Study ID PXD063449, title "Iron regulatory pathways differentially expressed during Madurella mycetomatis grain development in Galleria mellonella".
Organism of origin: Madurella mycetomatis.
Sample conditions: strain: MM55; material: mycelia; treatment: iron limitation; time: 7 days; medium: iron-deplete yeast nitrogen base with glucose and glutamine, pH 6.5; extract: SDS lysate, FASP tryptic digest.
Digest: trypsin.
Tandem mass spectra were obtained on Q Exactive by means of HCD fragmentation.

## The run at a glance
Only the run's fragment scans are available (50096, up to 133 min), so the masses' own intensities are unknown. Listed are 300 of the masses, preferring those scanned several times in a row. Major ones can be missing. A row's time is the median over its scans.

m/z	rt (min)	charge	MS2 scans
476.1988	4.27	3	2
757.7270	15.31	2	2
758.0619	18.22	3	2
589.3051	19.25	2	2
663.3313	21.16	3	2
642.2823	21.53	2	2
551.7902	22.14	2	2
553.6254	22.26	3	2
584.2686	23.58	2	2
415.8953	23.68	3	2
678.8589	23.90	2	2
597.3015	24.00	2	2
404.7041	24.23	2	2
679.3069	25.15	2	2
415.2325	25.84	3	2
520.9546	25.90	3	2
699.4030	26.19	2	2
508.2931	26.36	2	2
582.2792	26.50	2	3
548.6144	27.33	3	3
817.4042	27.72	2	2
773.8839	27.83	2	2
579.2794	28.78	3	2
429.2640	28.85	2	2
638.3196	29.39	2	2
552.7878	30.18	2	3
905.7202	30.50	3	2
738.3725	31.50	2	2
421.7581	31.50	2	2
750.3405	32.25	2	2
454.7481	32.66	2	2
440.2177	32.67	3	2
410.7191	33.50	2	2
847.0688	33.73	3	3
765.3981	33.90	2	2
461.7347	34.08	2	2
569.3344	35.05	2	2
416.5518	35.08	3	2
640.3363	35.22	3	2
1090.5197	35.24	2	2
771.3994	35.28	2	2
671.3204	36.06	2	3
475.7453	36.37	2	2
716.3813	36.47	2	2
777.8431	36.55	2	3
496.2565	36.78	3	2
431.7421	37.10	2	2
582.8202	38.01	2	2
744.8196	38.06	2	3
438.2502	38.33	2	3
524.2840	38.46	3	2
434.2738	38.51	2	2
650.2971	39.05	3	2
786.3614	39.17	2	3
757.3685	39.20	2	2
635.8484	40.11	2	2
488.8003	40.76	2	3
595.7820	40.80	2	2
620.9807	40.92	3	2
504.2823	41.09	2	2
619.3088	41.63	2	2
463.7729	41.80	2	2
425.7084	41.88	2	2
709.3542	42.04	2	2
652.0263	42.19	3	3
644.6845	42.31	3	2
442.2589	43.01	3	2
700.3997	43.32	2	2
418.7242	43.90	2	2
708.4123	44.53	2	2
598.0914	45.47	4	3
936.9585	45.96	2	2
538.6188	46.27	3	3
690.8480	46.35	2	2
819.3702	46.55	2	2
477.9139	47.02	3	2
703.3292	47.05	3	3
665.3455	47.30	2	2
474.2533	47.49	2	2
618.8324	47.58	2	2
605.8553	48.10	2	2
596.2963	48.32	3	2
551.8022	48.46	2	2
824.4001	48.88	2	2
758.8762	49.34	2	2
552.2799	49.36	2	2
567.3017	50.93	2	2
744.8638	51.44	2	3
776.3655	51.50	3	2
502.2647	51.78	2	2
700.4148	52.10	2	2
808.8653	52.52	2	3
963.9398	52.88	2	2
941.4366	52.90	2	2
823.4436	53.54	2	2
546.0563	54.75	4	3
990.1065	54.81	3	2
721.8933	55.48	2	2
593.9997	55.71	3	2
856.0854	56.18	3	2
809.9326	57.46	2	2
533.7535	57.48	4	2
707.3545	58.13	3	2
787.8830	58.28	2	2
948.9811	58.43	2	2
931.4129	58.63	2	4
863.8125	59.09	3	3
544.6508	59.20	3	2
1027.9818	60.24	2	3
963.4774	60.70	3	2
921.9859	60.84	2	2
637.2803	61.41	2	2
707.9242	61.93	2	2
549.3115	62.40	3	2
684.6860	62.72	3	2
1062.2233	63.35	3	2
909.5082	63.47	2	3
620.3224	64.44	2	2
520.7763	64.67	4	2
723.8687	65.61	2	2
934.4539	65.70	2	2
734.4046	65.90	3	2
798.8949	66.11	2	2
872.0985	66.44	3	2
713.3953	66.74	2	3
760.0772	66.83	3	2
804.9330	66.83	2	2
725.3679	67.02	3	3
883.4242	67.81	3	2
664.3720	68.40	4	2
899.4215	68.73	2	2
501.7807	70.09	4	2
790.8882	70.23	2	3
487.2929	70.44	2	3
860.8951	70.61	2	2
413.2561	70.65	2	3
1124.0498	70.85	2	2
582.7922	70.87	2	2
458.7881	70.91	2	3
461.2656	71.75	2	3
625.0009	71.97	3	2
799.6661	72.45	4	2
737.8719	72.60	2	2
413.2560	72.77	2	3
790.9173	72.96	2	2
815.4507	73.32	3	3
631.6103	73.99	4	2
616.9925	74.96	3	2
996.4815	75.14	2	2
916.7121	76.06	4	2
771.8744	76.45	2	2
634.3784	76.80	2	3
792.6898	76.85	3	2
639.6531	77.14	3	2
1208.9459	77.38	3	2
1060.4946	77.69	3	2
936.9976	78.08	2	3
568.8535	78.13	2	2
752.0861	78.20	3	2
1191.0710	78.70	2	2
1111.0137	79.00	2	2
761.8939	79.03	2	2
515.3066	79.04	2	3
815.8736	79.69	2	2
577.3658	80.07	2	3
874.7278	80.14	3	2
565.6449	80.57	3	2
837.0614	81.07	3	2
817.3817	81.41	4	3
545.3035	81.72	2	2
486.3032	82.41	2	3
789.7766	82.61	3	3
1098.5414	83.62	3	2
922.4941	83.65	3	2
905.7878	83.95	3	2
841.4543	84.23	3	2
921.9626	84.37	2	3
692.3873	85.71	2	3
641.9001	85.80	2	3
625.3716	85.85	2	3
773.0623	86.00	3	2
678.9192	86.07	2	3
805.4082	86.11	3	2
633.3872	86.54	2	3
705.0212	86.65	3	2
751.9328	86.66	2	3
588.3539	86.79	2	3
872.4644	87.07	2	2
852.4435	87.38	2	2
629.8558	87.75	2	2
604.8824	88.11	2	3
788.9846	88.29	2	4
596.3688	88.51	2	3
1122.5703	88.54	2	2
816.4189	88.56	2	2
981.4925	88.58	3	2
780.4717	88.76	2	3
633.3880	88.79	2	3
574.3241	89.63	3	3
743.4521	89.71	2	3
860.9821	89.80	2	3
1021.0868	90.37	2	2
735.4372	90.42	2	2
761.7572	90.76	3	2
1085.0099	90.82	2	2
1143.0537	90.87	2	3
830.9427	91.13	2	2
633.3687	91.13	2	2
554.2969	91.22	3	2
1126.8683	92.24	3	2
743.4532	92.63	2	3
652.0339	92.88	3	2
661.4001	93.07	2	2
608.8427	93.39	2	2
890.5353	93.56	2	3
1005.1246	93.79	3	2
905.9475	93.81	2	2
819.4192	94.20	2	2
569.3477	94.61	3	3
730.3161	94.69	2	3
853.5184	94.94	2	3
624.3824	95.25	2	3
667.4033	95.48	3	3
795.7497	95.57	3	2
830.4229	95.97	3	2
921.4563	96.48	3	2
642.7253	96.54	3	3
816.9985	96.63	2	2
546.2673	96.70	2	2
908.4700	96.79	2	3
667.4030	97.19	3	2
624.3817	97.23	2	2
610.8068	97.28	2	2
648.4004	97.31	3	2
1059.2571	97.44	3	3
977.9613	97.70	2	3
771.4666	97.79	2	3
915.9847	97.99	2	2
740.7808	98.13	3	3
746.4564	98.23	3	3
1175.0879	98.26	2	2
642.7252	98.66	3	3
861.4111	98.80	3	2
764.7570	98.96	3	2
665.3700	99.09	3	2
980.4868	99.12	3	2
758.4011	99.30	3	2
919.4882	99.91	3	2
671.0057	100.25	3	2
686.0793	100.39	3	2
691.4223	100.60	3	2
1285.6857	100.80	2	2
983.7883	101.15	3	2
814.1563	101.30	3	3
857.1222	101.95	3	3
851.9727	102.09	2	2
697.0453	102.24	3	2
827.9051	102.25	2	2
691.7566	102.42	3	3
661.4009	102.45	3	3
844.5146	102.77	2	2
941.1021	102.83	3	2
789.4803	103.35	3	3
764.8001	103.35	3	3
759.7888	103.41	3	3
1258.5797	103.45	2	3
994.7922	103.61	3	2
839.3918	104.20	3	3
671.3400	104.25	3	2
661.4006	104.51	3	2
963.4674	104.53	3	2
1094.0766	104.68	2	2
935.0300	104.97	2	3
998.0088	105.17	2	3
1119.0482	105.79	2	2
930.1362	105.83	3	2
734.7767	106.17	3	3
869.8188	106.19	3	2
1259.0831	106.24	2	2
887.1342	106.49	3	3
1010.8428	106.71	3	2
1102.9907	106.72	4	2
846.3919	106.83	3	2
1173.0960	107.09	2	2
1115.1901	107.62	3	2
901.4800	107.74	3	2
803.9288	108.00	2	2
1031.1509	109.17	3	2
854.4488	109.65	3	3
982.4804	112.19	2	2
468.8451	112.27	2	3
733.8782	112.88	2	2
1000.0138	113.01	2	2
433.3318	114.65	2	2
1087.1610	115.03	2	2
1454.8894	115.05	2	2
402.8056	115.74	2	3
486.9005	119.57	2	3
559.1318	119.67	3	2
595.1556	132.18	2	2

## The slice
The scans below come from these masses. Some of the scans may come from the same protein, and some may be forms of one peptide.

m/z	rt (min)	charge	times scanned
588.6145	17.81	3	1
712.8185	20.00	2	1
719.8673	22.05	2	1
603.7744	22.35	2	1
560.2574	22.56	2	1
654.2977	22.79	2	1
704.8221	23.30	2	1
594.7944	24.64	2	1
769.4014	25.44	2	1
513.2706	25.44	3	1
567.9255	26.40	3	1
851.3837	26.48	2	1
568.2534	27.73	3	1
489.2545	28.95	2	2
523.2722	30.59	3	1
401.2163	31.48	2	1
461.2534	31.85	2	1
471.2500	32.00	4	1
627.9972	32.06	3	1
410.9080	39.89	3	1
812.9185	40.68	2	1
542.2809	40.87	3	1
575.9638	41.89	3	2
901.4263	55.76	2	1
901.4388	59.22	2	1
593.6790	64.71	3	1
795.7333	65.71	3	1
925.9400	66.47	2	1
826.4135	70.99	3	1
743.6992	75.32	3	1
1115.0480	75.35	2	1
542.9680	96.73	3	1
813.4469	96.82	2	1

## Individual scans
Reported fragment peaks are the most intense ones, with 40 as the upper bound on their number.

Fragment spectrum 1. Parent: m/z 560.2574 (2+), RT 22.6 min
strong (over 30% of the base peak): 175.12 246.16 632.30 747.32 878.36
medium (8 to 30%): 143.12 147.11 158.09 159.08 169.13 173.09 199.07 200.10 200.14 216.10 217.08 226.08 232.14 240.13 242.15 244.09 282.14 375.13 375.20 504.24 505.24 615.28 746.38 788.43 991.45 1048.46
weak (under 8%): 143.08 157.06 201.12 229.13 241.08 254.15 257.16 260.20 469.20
Peaks accounted for: {"y1": 175.12, "y2": 246.16, "y3": 375.20, "y4": 504.24, "y5": 632.30, "y6": 747.32, "y7": 878.36, "y8": 991.45, "y9": 1048.46, "b3": 242.15, "y1-NH3": 158.09, "y2-NH3": 229.13, "y5-NH3": 615.28, "internal-DQ-CO": 216.10, "internal-DQ": 244.09, "internal-MDQ": 375.13}
Best candidate: AGIMDQEEAR
How sure: firm, 99%

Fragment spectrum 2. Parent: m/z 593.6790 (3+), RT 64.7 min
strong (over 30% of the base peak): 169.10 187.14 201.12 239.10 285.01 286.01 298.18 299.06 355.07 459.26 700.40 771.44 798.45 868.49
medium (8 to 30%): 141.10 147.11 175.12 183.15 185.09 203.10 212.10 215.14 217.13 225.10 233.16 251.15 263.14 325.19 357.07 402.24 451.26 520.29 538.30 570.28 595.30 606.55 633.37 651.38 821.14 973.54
Peaks accounted for: {"y1": 147.11, "y4": 402.24, "y5": 459.26, "y7": 700.40, "y8": 771.44, "y9": 868.49, "b2": 201.12, "b4": 451.26, "b5": 538.30, "b6": 651.38, "b7": 798.45, "y6-NH3": 570.28, "b4-H2O(2+)": 217.13, "b5-H2O": 520.29, "b6-H2O": 633.37, "internal-GPG": 212.10}
Best candidate: SLIHSLFLPALQGPGTK
How sure: firm, 99%

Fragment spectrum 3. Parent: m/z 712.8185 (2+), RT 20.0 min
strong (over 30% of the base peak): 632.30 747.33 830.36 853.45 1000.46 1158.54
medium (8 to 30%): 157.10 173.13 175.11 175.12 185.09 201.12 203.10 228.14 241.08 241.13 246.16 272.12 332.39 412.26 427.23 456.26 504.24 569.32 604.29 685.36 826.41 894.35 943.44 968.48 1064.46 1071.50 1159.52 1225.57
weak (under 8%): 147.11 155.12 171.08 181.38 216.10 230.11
Against scan 1, the neutral mass is about 305.12 Da heavier. Recurring here: scan 1's y1, y2, y4, y5 and y6.
Peaks accounted for: {"y1": 175.12, "y2": 246.16, "y4": 504.24, "y5": 632.30, "y6": 747.33, "y7": 894.35, "y9": 1064.46, "b2": 203.10, "y7-CH4SO": 830.36, "y9-CH4SO": 1000.46, "y10-CH4SO": 1071.50, "y11-CH4SO": 1158.54, "b2-H2O": 185.09, "b3-H2O": 272.12, "a2": 175.11, "internal-SAG": 216.10}
Best candidate: TTSAGIM(ox)DQEEAR
How sure: firm, 99%

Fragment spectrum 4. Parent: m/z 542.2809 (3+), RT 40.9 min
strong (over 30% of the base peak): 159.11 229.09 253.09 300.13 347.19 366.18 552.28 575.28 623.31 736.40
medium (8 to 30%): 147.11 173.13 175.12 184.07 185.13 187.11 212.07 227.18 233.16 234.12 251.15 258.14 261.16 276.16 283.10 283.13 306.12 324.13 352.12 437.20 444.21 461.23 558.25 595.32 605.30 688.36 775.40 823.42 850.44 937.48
Peaks accounted for: {"y1": 147.11, "y2": 276.16, "y3": 347.19, "y4": 461.23, "y5": 575.28, "y6": 688.36, "y7": 775.40, "b2": 187.11, "b5": 552.28, "b6": 623.31, "b7": 736.40, "b8": 850.44, "b9": 937.48, "y2-H2O": 258.14, "y4-NH3": 444.21, "y5-NH3": 558.25, "b6-H2O": 605.30, "a2": 159.11, "a6": 595.32, "internal-AL": 185.13, "internal-NN": 229.09, "internal-LH": 251.15, "internal-HD": 253.09, "internal-NNA": 300.13, "internal-HDA": 324.13, "internal-LHD": 366.18}
Best candidate: SVLHDALNSINNAEK
How sure: firm, 99%

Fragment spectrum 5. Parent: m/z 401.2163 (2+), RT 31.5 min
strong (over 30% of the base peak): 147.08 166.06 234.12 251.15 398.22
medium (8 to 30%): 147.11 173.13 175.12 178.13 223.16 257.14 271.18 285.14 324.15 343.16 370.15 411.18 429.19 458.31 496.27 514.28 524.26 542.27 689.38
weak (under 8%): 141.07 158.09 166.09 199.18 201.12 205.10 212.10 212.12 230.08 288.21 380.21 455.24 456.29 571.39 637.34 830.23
Peaks accounted for: {"y1": 147.08, "b2": 251.15, "b3": 398.22, "b4": 455.24, "b5": 542.27, "b3-H2O": 380.21, "b5-H2O": 524.26, "b6-H2O": 637.34, "a2": 223.16, "a5": 514.28, "internal-SI-CO": 173.13, "internal-SI": 201.12, "internal-FG": 205.10, "internal-HF-CO": 257.14, "internal-HF": 285.14, "internal-HFGS": 429.19}
Best candidate: IHFGSIQ
How sure: good, 95%

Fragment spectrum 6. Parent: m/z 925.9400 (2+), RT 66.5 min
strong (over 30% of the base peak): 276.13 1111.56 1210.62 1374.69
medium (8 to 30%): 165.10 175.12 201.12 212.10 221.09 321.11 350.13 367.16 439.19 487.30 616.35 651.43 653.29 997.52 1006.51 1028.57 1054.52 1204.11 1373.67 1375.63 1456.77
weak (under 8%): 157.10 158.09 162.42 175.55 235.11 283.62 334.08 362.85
Peaks accounted for: {"y1": 175.12, "y4": 487.30, "y5": 616.35, "y8": 997.52, "y9": 1054.52, "y10": 1111.56, "y11": 1210.62, "y12": 1373.67, "b3": 350.13, "y1-NH3": 158.09, "internal-VG": 157.10, "internal-FQ": 276.13}
Best candidate: SDFQYVGGAFYENVVR
How sure: firm, 99%

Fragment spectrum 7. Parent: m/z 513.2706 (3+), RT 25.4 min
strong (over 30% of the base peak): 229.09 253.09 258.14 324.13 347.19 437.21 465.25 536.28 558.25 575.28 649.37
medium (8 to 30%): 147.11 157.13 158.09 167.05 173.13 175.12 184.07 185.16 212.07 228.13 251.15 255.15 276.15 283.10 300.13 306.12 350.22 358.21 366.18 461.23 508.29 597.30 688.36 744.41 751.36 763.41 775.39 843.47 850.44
Compared with scan 4, the neutral mass is about 87.03 Da lighter. Recurring here: scan 4's y1, y2, y3, y4, y5, y6 and y7. Moved by the same mass: that scan's b6 to 536.28 (b5 here), b7 to 649.37 (b6 here), b8 to 763.41 (b7 here), b9 to 850.44 (b8 here).
Peaks accounted for: {"y1": 147.11, "y2": 276.15, "y3": 347.19, "y4": 461.23, "y5": 575.28, "y6": 688.36, "y7": 775.39, "b3": 350.22, "b5": 536.28, "b6": 649.37, "b7": 763.41, "b8": 850.44, "y2-H2O": 258.14, "y5-NH3": 558.25, "a2": 185.16, "a5": 508.29, "internal-LN": 228.13, "internal-NN": 229.09, "internal-LH": 251.15, "internal-HD": 253.09, "internal-NNA": 300.13, "internal-HDA": 324.13, "internal-LHD": 366.18, "internal-LHDA": 437.21}
Best candidate: VLHDALNSINNAEK
How sure: firm, 99%

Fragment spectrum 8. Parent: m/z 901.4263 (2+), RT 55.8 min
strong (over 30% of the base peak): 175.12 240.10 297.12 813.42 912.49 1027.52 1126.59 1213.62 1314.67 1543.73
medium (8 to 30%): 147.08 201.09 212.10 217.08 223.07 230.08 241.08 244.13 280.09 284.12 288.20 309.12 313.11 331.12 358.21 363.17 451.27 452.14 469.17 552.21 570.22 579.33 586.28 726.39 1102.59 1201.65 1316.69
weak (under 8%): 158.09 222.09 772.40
Peaks accounted for: {"y1": 175.12, "y2": 288.20, "y3": 451.27, "y4": 579.33, "y5": 726.39, "y6": 813.42, "y7": 912.49, "y8": 1027.52, "y9": 1126.59, "y10": 1213.62, "y11": 1314.67, "y14": 1543.73, "y1-NH3": 158.09, "b2-H2O": 240.10, "b2-NH3": 241.08, "b3-H2O": 297.12, "b5-H2O": 469.17, "b6-H2O": 570.22, "internal-DT": 217.08, "internal-GGD": 230.08, "internal-GGDT": 331.12, "internal-SFQ": 363.17}
Best candidate: EQGGDTSVDVSFQYLR picked at isotope +1
How sure: firm, 99%

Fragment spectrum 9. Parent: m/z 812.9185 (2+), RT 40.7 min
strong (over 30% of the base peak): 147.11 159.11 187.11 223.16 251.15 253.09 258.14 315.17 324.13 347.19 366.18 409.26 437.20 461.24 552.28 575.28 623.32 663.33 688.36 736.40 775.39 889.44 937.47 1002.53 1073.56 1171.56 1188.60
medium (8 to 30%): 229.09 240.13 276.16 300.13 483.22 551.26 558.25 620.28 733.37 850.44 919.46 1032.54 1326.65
The same neutral mass as scan 4, in a different charge state and at about the same time. Recurring here: scan 4's b9, y1, y2, y3, y4, y5, y6 and y7.
Peaks accounted for: {"y1": 147.11, "y2": 276.16, "y3": 347.19, "y4": 461.24, "y5": 575.28, "y6": 688.36, "y7": 775.39, "y8": 889.44, "y9": 1002.53, "y10": 1073.56, "y11": 1188.60, "y12(2+)": 663.33, "b2": 187.11, "b5": 552.28, "b6": 623.32, "b7": 736.40, "b8": 850.44, "b9": 937.47, "y2-H2O": 258.14, "y5-NH3": 558.25, "y11-NH3": 1171.56, "b9-H2O": 919.46, "b10-H2O": 1032.54, "a2": 159.11, "internal-LH-CO": 223.16, "internal-NN": 229.09, "internal-LH": 251.15, "internal-HD": 253.09, "internal-NNA": 300.13, "internal-LNS": 315.17, "internal-HDA": 324.13, "internal-LHD": 366.18}
Best candidate: SVLHDALNSINNAEK
How sure: firm, 99%

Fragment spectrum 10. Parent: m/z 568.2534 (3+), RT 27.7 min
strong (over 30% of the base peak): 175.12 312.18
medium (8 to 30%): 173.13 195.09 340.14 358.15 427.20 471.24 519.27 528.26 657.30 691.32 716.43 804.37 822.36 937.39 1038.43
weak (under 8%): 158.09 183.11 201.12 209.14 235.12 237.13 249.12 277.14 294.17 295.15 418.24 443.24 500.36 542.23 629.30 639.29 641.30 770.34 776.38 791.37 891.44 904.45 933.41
Peaks accounted for: {"y1": 175.12, "y2": 312.18, "y3": 427.20, "y4": 542.23, "y5": 641.30, "y6": 770.34, "b2": 195.09, "b3": 358.15, "b4": 471.24, "b5": 528.26, "b6": 657.30, "b7": 804.37, "b8": 933.41, "y1-NH3": 158.09, "y2-H2O": 294.17, "y2-NH3": 295.15, "b3-H2O": 340.14, "b6-H2O": 639.29, "a4": 443.24, "a6": 629.30, "a7": 776.38}
Best candidate: HGYIGEFEEVDN(deam)HR
How sure: firm, 99%

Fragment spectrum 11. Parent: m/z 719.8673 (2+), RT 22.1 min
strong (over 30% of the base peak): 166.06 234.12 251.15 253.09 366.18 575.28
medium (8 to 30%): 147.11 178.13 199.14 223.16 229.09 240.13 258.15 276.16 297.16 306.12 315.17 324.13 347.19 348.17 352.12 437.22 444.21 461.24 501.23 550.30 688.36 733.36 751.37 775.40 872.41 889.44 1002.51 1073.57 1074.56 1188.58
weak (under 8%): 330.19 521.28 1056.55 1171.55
Compared with scan 7, the neutral mass is about 99.07 Da lighter. Shared peaks include that scan's y1, y2, y3, y4, y5, y6 and y7. Moved by the same mass: scan 7's b3 to 251.15 (b2 here), b5 to 437.22 (b4 here), b6 to 550.30 (b5 here), b8 to 751.37 (b7 here).
Peaks accounted for: {"y1": 147.11, "y2": 276.16, "y3": 347.19, "y4": 461.24, "y5": 575.28, "y6": 688.36, "y7": 775.40, "y8": 889.44, "y9": 1002.51, "y10": 1073.57, "y11": 1188.58, "b2": 251.15, "b3": 366.18, "b4": 437.22, "b5": 550.30, "b7": 751.37, "y2-H2O": 258.15, "y4-NH3": 444.21, "y8-NH3": 872.41, "y11-NH3": 1171.55, "b3-H2O": 348.17, "b7-H2O": 733.36, "a2": 223.16, "internal-NN": 229.09, "internal-HD": 253.09, "internal-LNS-H2O": 297.16, "internal-LNS": 315.17, "internal-HDA": 324.13}
Best candidate: LHDALNSINNAEK
How sure: firm, 99%

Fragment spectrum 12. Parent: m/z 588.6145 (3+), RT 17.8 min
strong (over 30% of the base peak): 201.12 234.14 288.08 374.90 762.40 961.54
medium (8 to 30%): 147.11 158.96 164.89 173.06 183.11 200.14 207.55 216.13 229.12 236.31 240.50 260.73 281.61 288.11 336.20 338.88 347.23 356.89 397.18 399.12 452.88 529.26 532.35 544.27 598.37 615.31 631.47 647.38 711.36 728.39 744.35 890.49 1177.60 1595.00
Peaks accounted for: {"y1": 147.11, "y2": 234.14, "y3": 347.23, "y5": 532.35, "y6": 647.38, "y7": 762.40, "y8": 890.49, "y9": 961.54, "y11": 1177.60, "b2": 229.12, "y2-H2O": 216.13, "a2": 201.12, "internal-DG": 173.06, "internal-AK": 200.14, "internal-DGD": 288.08}
Best candidate: VEDGDASEAKDDGKISK
How sure: firm, 99%

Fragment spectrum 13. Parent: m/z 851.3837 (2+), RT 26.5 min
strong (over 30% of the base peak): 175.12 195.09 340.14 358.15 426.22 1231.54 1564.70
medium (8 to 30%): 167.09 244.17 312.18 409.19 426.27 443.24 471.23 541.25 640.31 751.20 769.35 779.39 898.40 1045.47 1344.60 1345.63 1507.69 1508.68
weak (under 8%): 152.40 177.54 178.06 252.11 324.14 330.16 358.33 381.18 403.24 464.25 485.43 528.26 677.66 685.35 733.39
Relative to scan 10, the neutral mass is about 0.99 Da lighter. The peaks in common include that scan's b2, b3, b4, b5, y1 and y2. Moved by the same mass: scan 10's y3 to 426.22, y4 to 541.25, y5 to 640.31, y6 to 769.35.
Peaks accounted for: {"y1": 175.12, "y2": 312.18, "y3": 426.22, "y4": 541.25, "y5": 640.31, "y6": 769.35, "y7": 898.40, "y8": 1045.47, "y10": 1231.54, "y11": 1344.60, "y12": 1507.69, "y13": 1564.70, "b2": 195.09, "b3": 358.15, "b4": 471.23, "b5": 528.26, "y3-NH3": 409.19, "b3-H2O": 340.14, "a2": 167.09, "a3": 330.16, "a4": 443.24, "internal-NH": 252.11}
Best candidate: HGYIGEFEEVDNHR
How sure: firm, 99%

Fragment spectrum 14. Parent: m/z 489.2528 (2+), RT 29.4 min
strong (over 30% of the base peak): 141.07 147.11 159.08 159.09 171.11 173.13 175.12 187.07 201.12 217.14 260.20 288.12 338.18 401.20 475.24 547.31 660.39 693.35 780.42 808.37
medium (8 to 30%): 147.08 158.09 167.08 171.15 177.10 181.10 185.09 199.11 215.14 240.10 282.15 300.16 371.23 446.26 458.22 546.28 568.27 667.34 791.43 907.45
Peaks accounted for: {"y1": 147.11, "y2": 260.20, "y4": 446.26, "y5": 547.31, "y6": 660.39, "y7": 791.43, "b2": 187.07, "y3-H2O": 371.23, "a2": 159.08, "internal-GEL-H2O": 282.15, "internal-TGE": 288.12, "internal-GEL": 300.16, "internal-LTGE": 401.20}
Best candidate: GEMLTGELK
How sure: firm, 99%

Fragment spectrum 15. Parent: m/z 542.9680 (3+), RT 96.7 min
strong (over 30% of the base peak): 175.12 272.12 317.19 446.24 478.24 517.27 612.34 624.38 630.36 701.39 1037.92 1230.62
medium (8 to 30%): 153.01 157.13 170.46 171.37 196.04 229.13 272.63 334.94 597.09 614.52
Peaks accounted for: {"y1": 175.12, "y3": 317.19, "y4": 446.24, "y5": 517.27, "y6": 630.36, "y7": 701.39, "b3": 272.12, "b7": 612.34, "y2-NH3": 229.13}
Best candidate: VGDVGALLEAALAEAAR picked at isotope +1
How sure: firm, 99%

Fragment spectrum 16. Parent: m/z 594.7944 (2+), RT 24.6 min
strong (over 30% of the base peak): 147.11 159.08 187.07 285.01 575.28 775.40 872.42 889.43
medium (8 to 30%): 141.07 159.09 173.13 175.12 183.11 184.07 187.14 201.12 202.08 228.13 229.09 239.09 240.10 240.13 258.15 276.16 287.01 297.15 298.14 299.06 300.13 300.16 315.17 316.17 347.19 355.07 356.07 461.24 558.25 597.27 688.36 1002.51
Relative to scan 11, this peptide measures about 250.15 Da lighter. Recurring here: that scan's y1, y2, y3, y4, y5, y6, y7 and y8. Shifted by that mass: scan 11's b4 to 187.07 (b2 here).
Peaks accounted for: {"y1": 147.11, "y2": 276.16, "y3": 347.19, "y4": 461.24, "y5": 575.28, "y6": 688.36, "y7": 775.40, "y8": 889.43, "b2": 187.07, "y2-H2O": 258.15, "y5-NH3": 558.25, "y8-NH3": 872.42, "a2": 159.08, "internal-SI-CO": 173.13, "internal-SI-H2O": 183.11, "internal-NS-H2O": 184.07, "internal-SI": 201.12, "internal-NS": 202.08, "internal-LN": 228.13, "internal-NN": 229.09, "internal-LNS-H2O": 297.15, "internal-NNA": 300.13, "internal-LNS": 315.17}
Best candidate: DALNSINNAEK
How sure: firm, 99%

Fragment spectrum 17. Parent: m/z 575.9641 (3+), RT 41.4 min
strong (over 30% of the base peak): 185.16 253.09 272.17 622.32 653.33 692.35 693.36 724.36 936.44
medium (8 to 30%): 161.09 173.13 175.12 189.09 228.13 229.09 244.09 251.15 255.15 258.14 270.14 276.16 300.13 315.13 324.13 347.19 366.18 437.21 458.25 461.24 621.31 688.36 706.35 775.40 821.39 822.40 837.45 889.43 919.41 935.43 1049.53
Compared with scan 9, the neutral mass is about 101.05 Da heavier. Shared peaks include scan 9's y2, y3, y4, y6, y7 and y8. Shifted by that mass: that scan's b5 to 653.33 (b6 here), b6 to 724.36 (b7 here), b7 to 837.45 (b8 here).
Peaks accounted for: {"y2": 276.16, "y3": 347.19, "y4": 461.24, "y6": 688.36, "y7": 775.40, "y8": 889.43, "b2": 189.09, "b6": 653.33, "b7": 724.36, "b8": 837.45, "y2-H2O": 258.14, "b3-H2O": 270.14, "b7-H2O": 706.35, "a2": 161.09, "internal-NNA": 300.13, "internal-NAE": 315.13, "internal-HDA": 324.13, "internal-LHD": 366.18}
Best candidate: TSVLHDALNSINNAEK
How sure: firm, 99%

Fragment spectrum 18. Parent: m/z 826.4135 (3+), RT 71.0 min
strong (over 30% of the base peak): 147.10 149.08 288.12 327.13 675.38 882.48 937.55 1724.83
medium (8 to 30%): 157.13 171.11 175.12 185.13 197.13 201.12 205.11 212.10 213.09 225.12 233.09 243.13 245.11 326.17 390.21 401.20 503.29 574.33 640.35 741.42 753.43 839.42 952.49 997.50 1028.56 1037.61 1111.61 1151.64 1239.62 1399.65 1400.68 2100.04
Peaks accounted for: {"y1": 175.12, "y3": 390.21, "y4": 503.29, "y5": 640.35, "y6": 753.43, "y7": 882.48, "y8": 997.50, "y10": 1239.62, "y11": 1399.65, "y14": 1724.83, "b2": 185.13, "a2": 157.13, "internal-DLP": 326.17, "internal-PND": 327.13}
Best candidate: ALQPNDLPDLC(cam)ELDELHLNTR picked at isotope +1
How sure: firm, 98%

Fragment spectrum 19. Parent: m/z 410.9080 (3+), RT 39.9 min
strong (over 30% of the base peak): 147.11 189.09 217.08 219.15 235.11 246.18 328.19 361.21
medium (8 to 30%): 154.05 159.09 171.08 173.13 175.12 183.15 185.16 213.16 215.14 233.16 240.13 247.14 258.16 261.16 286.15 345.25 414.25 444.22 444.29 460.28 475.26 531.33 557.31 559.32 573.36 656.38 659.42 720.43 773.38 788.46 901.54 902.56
Peaks accounted for: {"y1": 147.11, "y2": 246.18, "y3": 345.25, "y3(2+)": 173.13, "y4": 531.33, "y5": 659.42, "y6": 788.46, "y7": 901.54, "internal-KWV": 414.25, "internal-EKW": 444.22, "internal-LEKW": 557.31, "Imm-W": 159.09}
Best candidate: LSELEKWVVK
How sure: firm, 99%

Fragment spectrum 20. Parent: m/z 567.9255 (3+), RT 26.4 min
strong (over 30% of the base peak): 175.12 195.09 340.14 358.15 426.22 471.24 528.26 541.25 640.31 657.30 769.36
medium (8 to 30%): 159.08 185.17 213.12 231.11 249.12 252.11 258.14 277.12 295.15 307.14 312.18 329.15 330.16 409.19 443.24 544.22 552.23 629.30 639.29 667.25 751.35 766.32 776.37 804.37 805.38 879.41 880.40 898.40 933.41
The same neutral mass as scan 13, in a different charge state and at about the same time. The peaks in common include that scan's b5, y1, y2, y3, y4, y5, y6 and y7.
Peaks accounted for: {"y1": 175.12, "y2": 312.18, "y3": 426.22, "y4": 541.25, "y5": 640.31, "y6": 769.36, "y7": 898.40, "b2": 195.09, "b3": 358.15, "b4": 471.24, "b5": 528.26, "b6": 657.30, "b7": 804.37, "b8": 933.41, "y2-NH3": 295.15, "y3-NH3": 409.19, "y6-H2O": 751.35, "y7-H2O": 880.40, "b3-H2O": 340.14, "b6-H2O": 639.29, "a3": 330.16, "a4": 443.24, "a6": 629.30, "a7": 776.37, "internal-EF-CO": 249.12, "internal-NH": 252.11, "internal-EF": 277.12, "internal-VDN": 329.15}
Best candidate: HGYIGEFEEVDNHR
How sure: firm, 99%

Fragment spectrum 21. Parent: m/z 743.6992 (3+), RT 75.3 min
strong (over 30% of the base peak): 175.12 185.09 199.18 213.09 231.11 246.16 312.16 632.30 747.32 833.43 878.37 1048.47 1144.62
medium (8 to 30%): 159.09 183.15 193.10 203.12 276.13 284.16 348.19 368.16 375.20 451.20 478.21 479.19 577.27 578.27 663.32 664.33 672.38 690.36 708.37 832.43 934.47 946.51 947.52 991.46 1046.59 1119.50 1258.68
Against scan 1, the neutral mass is about 1109.58 Da heavier. The peaks in common include that scan's y1, y2, y3, y5, y6, y7, y8 and y9.
Peaks accounted for: {"y1": 175.12, "y2": 246.16, "y3": 375.20, "y5": 632.30, "y6": 747.32, "y7": 878.37, "y8": 991.46, "y9": 1048.47, "y10": 1119.50, "b2": 276.13, "b6": 708.37, "b4-H2O": 478.21, "b4-NH3": 479.19, "b5-H2O": 577.27, "b5-NH3": 578.27, "b6-H2O": 690.36, "internal-FGY": 368.16}
Best candidate: QFGYVILTTSAGIMDQEEAR
How sure: firm, 99%

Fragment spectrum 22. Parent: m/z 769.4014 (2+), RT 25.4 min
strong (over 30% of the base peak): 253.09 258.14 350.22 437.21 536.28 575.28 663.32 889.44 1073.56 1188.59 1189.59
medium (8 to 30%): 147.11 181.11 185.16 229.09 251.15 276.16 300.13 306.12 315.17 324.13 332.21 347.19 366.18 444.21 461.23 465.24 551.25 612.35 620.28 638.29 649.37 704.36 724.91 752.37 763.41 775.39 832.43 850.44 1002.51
Same neutral mass as scan 7, in a different charge state and at about the same time. Shared peaks include scan 7's b7, b8, y1, y2, y3, y4, y5 and y7.
Peaks accounted for: {"y1": 147.11, "y2": 276.16, "y3": 347.19, "y4": 461.23, "y5": 575.28, "y7": 775.39, "y8": 889.44, "y9": 1002.51, "y10": 1073.56, "y11": 1188.59, "y12(2+)": 663.32, "b3": 350.22, "b4": 465.24, "b5": 536.28, "b6": 649.37, "b7": 763.41, "b8": 850.44, "y2-H2O": 258.14, "y4-NH3": 444.21, "b3-H2O": 332.21, "b8-H2O": 832.43, "a2": 185.16, "internal-NN": 229.09, "internal-LH": 251.15, "internal-HD": 253.09, "internal-NNA": 300.13, "internal-LNS": 315.17, "internal-HDA": 324.13, "internal-LHD": 366.18, "internal-LHDA": 437.21, "y11+i": 1189.59}
Best candidate: VLHDALNSINNAEK
How sure: firm, 99%

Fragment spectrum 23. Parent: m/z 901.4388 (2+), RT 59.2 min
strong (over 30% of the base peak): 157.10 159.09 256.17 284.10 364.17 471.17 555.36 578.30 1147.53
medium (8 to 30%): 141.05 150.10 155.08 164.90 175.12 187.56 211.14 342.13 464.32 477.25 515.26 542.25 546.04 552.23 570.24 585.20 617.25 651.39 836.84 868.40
Peaks accounted for: {"y3": 364.17, "y4": 477.25, "y5": 578.30, "y10": 1147.53, "b2": 157.10, "b3": 256.17, "internal-PDE": 342.13, "internal-PDEE": 471.17, "internal-PDEEV": 570.24, "Imm-W": 159.09}
Best candidate: GVVVWNPDEEVTLGC(cam)K
How sure: good, 90%

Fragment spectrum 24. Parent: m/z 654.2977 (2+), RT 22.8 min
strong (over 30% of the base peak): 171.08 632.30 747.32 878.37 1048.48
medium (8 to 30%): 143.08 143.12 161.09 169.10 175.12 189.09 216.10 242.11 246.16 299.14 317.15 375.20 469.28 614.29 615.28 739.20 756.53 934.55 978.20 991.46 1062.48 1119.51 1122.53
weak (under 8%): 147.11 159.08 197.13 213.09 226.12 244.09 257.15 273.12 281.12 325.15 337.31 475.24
Relative to scan 1, this peptide measures about 188.08 Da heavier. The peaks in common include scan 1's y1, y2, y3, y5, y6, y7, y8 and y9.
Peaks accounted for: {"y1": 175.12, "y2": 246.16, "y3": 375.20, "y5": 632.30, "y6": 747.32, "y7": 878.37, "y8": 991.46, "y9": 1048.48, "y10": 1119.51, "b2": 189.09, "b4": 317.15, "y5-H2O": 614.29, "y5-NH3": 615.28, "b2-H2O": 171.08, "b3-H2O": 242.11, "b4-H2O": 299.14, "a2": 161.09, "internal-SA": 159.08, "internal-SAG": 216.10, "internal-DQ": 244.09}
Best candidate: TSAGIMDQEEAR
How sure: firm, 99%

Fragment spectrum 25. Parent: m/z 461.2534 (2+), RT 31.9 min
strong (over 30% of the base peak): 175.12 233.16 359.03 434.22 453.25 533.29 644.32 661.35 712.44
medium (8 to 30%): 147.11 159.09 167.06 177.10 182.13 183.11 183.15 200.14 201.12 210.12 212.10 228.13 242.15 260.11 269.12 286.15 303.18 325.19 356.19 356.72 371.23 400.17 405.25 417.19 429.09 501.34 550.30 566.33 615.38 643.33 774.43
Peaks accounted for: {"y1": 175.12, "y2": 303.18, "y3": 434.22, "y4": 533.29, "y5": 661.35, "y6": 774.43, "y2-NH3": 286.15, "y3-NH3": 417.19, "y5-NH3": 644.32, "a2": 233.16, "internal-QV-CO": 200.14, "internal-QV": 228.13, "internal-LQ": 242.15, "internal-MQ": 260.11}
Best candidate: FLQVMQR
How sure: firm, 99%

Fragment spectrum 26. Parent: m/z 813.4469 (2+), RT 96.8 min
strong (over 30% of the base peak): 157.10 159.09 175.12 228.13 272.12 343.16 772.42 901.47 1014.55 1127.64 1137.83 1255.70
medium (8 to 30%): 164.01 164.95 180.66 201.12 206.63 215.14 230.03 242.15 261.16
Peaks accounted for: {"y1": 175.12, "y8": 772.42, "y9": 901.47, "y10": 1014.55, "y11": 1127.64, "y13": 1255.70, "b2": 157.10, "b3": 272.12, "internal-VGA": 228.13, "internal-GAL": 242.15, "internal-DVGA": 343.16}
Best candidate: VGDVGALLEAALAEAAR
How sure: firm, 99%

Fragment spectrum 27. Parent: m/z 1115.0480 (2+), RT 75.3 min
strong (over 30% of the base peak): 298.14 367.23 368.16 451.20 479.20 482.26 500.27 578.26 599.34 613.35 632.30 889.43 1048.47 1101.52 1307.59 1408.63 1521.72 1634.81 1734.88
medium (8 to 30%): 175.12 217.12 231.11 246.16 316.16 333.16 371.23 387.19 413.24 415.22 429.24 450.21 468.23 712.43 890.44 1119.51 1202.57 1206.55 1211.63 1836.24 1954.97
Same neutral mass as scan 21, in a different charge state and at about the same time. Shared peaks include scan 21's y1, y2, y5, y9 and y10.
Peaks accounted for: {"y1": 175.12, "y2": 246.16, "y5": 632.30, "y9": 1048.47, "y10": 1119.51, "y11": 1206.55, "y12": 1307.59, "y13": 1408.63, "y14": 1521.72, "y15": 1634.81, "b3": 333.16, "y10-H2O": 1101.52, "b4-NH3": 479.20, "b5-NH3": 578.26, "internal-FGY": 368.16}
Best candidate: QFGYVILTTSAGIMDQEEAR
How sure: firm, 99%

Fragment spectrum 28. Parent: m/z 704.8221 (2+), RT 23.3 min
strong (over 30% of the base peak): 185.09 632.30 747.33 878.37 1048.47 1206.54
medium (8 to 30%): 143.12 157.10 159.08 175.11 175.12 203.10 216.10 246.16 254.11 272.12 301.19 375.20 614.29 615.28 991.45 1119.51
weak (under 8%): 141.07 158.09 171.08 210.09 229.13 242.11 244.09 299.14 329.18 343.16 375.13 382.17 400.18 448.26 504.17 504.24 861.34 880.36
Against scan 3, this peptide measures about 15.99 Da lighter. Recurring here: scan 3's b2, y1, y2, y4, y5 and y6. Shifted by that mass: that scan's y7 to 878.37, y9 to 1048.47.
Peaks accounted for: {"y1": 175.12, "y2": 246.16, "y3": 375.20, "y4": 504.24, "y5": 632.30, "y6": 747.33, "y7": 878.37, "y8": 991.45, "y9": 1048.47, "y10": 1119.51, "y11": 1206.54, "b2": 203.10, "y1-NH3": 158.09, "y2-NH3": 229.13, "y5-H2O": 614.29, "y7-NH3": 861.34, "b2-H2O": 185.09, "b3-H2O": 272.12, "b4-H2O": 343.16, "b5-H2O": 400.18, "a2": 175.11, "internal-SA-H2O": 141.07, "internal-SA": 159.08, "internal-SAG": 216.10, "internal-DQ": 244.09, "internal-SAGI": 329.18, "internal-MDQ": 375.13, "internal-MDQE": 504.17}
Best candidate: TTSAGIMDQEEAR
How sure: firm, 99%

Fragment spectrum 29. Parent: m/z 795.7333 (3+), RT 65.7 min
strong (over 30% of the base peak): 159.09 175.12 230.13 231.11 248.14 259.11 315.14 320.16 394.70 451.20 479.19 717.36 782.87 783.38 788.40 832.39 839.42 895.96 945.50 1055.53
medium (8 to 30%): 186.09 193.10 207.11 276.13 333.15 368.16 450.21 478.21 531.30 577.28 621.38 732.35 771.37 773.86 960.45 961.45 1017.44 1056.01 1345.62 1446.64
Against scan 27, this peptide measures about 156.10 Da heavier. Recurring here: that scan's b3 and y1. Shifted by that mass: that scan's y5 to 788.40 (y6 here).
Peaks accounted for: {"y1": 175.12, "y4": 531.30, "y6": 788.40, "y6(2+)": 394.70, "y13(2+)": 732.35, "y14(2+)": 782.87, "y15(2+)": 839.42, "y16(2+)": 895.96, "y17(2+)": 945.50, "y19(2+)": 1055.53, "b2": 276.13, "b3": 333.15, "y6-NH3": 771.37, "y8-NH3": 1017.44, "y12-NH3": 1345.62, "y14-H2O(2+)": 773.86, "b2-NH3": 259.11, "b3-H2O": 315.14, "b4-H2O": 478.21, "b4-NH3": 479.19, "b5-H2O": 577.28, "a2": 248.14, "internal-GYV": 320.16, "internal-FGY": 368.16}
Best candidate: QFGYVILTTSAGIMDQEEARR
How sure: firm, 99%

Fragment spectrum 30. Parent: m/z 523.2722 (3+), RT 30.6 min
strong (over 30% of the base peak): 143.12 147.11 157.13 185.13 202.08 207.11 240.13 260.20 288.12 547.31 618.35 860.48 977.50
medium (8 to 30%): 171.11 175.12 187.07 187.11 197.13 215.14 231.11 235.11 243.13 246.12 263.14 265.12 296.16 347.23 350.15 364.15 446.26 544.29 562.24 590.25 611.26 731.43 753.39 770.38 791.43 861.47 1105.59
Against scan 14, the neutral mass is about 590.30 Da heavier. The peaks in common include that scan's y1, y2, y4, y5 and y7.
Peaks accounted for: {"y1": 147.11, "y2": 260.20, "y4": 446.26, "y5": 547.31, "y7": 791.43, "y9": 977.50, "y10": 1105.59, "b2": 171.11, "b5(2+)": 296.16, "y10-H2O(2+)": 544.29, "a2": 143.12, "internal-TGE": 288.12, "internal-AYE": 364.15}
Best candidate: VAYEKGEMLTGELK
How sure: firm, 99%

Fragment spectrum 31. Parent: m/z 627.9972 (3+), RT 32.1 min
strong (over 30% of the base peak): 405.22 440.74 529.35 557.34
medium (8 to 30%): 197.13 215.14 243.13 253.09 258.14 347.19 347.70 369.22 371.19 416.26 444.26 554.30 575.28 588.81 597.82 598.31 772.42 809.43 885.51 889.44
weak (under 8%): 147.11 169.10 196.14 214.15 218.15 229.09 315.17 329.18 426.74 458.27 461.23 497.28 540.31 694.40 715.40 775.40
Relative to scan 17, this peptide measures about 156.10 Da heavier. Shared peaks include that scan's y3, y4, y7 and y8. Shifted by that mass: that scan's b6 to 809.43 (b7 here).
Peaks accounted for: {"y1": 147.11, "y3": 347.19, "y4": 461.23, "y5": 575.28, "y7": 775.40, "y8": 889.44, "b4": 444.26, "b5": 557.34, "b6": 694.40, "b6(2+)": 347.70, "b7": 809.43, "b7(2+)": 405.22, "b8(2+)": 440.74, "b9(2+)": 497.28, "b10(2+)": 554.30, "b11(2+)": 597.82, "y2-H2O": 258.14, "y3-H2O": 329.18, "b5-NH3": 540.31, "b11-H2O(2+)": 588.81, "a4": 416.26, "a5": 529.35, "internal-NN": 229.09, "internal-HD": 253.09, "internal-LNS": 315.17, "b11(2+)+i": 598.31}
Best candidate: RTSVLHDALNSINNAEK
How sure: firm, 99%

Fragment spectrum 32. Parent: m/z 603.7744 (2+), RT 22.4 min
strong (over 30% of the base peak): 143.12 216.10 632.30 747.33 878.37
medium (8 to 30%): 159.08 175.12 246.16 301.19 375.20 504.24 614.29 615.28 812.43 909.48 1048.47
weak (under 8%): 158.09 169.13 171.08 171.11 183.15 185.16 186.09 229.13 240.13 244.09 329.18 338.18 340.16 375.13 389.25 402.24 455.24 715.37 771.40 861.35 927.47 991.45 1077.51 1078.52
Against scan 1, the neutral mass is about 87.03 Da heavier. The peaks in common include that scan's y2, y3, y4, y5, y6, y7, y8 and y9. Moved by the same mass: that scan's b3 to 329.18 (b4 here).
Peaks accounted for: {"y1": 175.12, "y2": 246.16, "y3": 375.20, "y4": 504.24, "y5": 632.30, "y6": 747.33, "y7": 878.37, "y8": 991.45, "y9": 1048.47, "b2": 159.08, "b3": 216.10, "b4": 329.18, "y1-NH3": 158.09, "y2-NH3": 229.13, "y5-H2O": 614.29, "y5-NH3": 615.28, "a4": 301.19, "internal-GI-CO": 143.12, "internal-GI": 171.11, "internal-DQ": 244.09, "internal-MDQ": 375.13}
Best candidate: SAGIMDQEEAR
How sure: firm, 99%

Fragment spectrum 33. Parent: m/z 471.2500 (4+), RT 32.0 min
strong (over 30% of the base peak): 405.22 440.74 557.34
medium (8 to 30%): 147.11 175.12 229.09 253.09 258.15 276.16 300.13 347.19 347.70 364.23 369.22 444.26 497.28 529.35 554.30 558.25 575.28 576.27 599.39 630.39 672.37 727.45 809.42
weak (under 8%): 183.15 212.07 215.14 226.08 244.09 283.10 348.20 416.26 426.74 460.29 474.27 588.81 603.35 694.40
The same neutral mass as scan 31, in a different charge state and at about the same time. Shared peaks include scan 31's b7, b7(2+), b8(2+), b9(2+), b10(2+), y1, y3 and y5.
Peaks accounted for: {"y1": 147.11, "y3": 347.19, "y5": 575.28, "b4": 444.26, "b5": 557.34, "b6": 694.40, "b6(2+)": 347.70, "b7": 809.42, "b7(2+)": 405.22, "b8(2+)": 440.74, "b9(2+)": 497.28, "b10(2+)": 554.30, "y2-H2O": 258.15, "y5-NH3": 558.25, "b11-H2O(2+)": 588.81, "a4": 416.26, "a5": 529.35, "internal-NN": 229.09, "internal-HD": 253.09, "internal-NNA": 300.13}
Best candidate: RTSVLHDALNSINNAEK
How sure: firm, 99%

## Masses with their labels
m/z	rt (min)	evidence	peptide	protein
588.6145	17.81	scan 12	VEDGDASEAKDDGKISK	Tryptophan--tRNA ligase, cytoplasmic (A0A175W1R1)
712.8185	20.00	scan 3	TTSAGIM(ox)DQEEAR	40S ribosomal protein S22 (A0A175VRR2)
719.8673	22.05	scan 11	LHDALNSINNAEK	40S ribosomal protein S22 (A0A175VRR2)
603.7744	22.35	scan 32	SAGIMDQEEAR	40S ribosomal protein S22 (A0A175VRR2)
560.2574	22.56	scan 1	AGIMDQEEAR	40S ribosomal protein S22 (A0A175VRR2)
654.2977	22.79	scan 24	TSAGIMDQEEAR	40S ribosomal protein S22 (A0A175VRR2)
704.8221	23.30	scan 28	TTSAGIMDQEEAR	40S ribosomal protein S22 (A0A175VRR2)
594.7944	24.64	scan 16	DALNSINNAEK	40S ribosomal protein S22 (A0A175VRR2)
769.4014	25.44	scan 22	VLHDALNSINNAEK	40S ribosomal protein S22 (A0A175VRR2)
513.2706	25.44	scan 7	VLHDALNSINNAEK	40S ribosomal protein S22 (A0A175VRR2)
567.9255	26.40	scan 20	HGYIGEFEEVDNHR	40S ribosomal protein S22 (A0A175VRR2)
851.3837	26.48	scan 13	HGYIGEFEEVDNHR	40S ribosomal protein S22 (A0A175VRR2)
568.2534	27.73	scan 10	HGYIGEFEEVDN(deam)HR	40S ribosomal protein S22 (A0A175VRR2)
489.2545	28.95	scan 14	GEMLTGELK	Tryptophan--tRNA ligase, cytoplasmic (A0A175W1R1)
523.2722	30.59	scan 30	VAYEKGEMLTGELK	Tryptophan--tRNA ligase, cytoplasmic (A0A175W1R1)
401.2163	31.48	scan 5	IHFGSIQ	Tryptophan--tRNA ligase, cytoplasmic (A0A175W1R1)
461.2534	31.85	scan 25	FLQVMQR	40S ribosomal protein S22 (A0A175VRR2)
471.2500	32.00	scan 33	RTSVLHDALNSINNAEK	40S ribosomal protein S22 (A0A175VRR2)
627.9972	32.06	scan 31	RTSVLHDALNSINNAEK	40S ribosomal protein S22 (A0A175VRR2)
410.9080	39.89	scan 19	LSELEKWVVK	40S ribosomal protein S22 (A0A175VRR2)
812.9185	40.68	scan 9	SVLHDALNSINNAEK	40S ribosomal protein S22 (A0A175VRR2)
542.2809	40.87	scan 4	SVLHDALNSINNAEK	40S ribosomal protein S22 (A0A175VRR2)
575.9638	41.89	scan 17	TSVLHDALNSINNAEK	40S ribosomal protein S22 (A0A175VRR2)
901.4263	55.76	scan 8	EQGGDTSVDVSFQYLR picked at isotope +1	Tryptophan--tRNA ligase, cytoplasmic (A0A175W1R1)
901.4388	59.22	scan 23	GVVVWNPDEEVTLGC(cam)K	Lysine acetyltransferase (A0A175VSM6)
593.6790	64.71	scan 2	SLIHSLFLPALQGPGTK	Tryptophan--tRNA ligase, cytoplasmic (A0A175W1R1)
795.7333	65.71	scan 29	QFGYVILTTSAGIMDQEEARR	40S ribosomal protein S22 (A0A175VRR2)
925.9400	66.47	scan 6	SDFQYVGGAFYENVVR	Tryptophan--tRNA ligase, cytoplasmic (A0A175W1R1)
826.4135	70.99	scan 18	ALQPNDLPDLC(cam)ELDELHLNTR picked at isotope +1	Lysine acetyltransferase (A0A175VSM6)
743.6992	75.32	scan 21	QFGYVILTTSAGIMDQEEAR	40S ribosomal protein S22 (A0A175VRR2)
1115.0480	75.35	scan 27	QFGYVILTTSAGIMDQEEAR	40S ribosomal protein S22 (A0A175VRR2)
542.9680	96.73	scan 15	VGDVGALLEAALAEAAR picked at isotope +1	Lysine acetyltransferase (A0A175VSM6)
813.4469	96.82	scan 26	VGDVGALLEAALAEAAR	Lysine acetyltransferase (A0A175VSM6)

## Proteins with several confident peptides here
- Scans 1, 3, 4, 7, 9, 10, 11, 13, 16, 17, 19, 20, 21, 22, 24, 25, 27, 28, 29, 31, 32 and 33: 15 peptides of 40S ribosomal protein S22 (MMYC01_208486, A0A175VRR2). These scans cover residues 3-19, 37-57, 83-92 and 98-118 of its 130 residues.
- Scans 2, 5, 6, 8, 12, 14 and 30: 7 peptides of Tryptophan--tRNA ligase, cytoplasmic (MMYC01_203168, A0A175W1R1). These scans cover residues 184-199, 224-230, 288-304, 344-359, 373-386 and 436-452 of its 487 residues.
- Scans 15, 18, 23 and 26: 3 peptides of Lysine acetyltransferase (MMYC01_209029, A0A175VSM6). These scans cover residues 202-222, 314-330 and 336-351 of its 406 residues.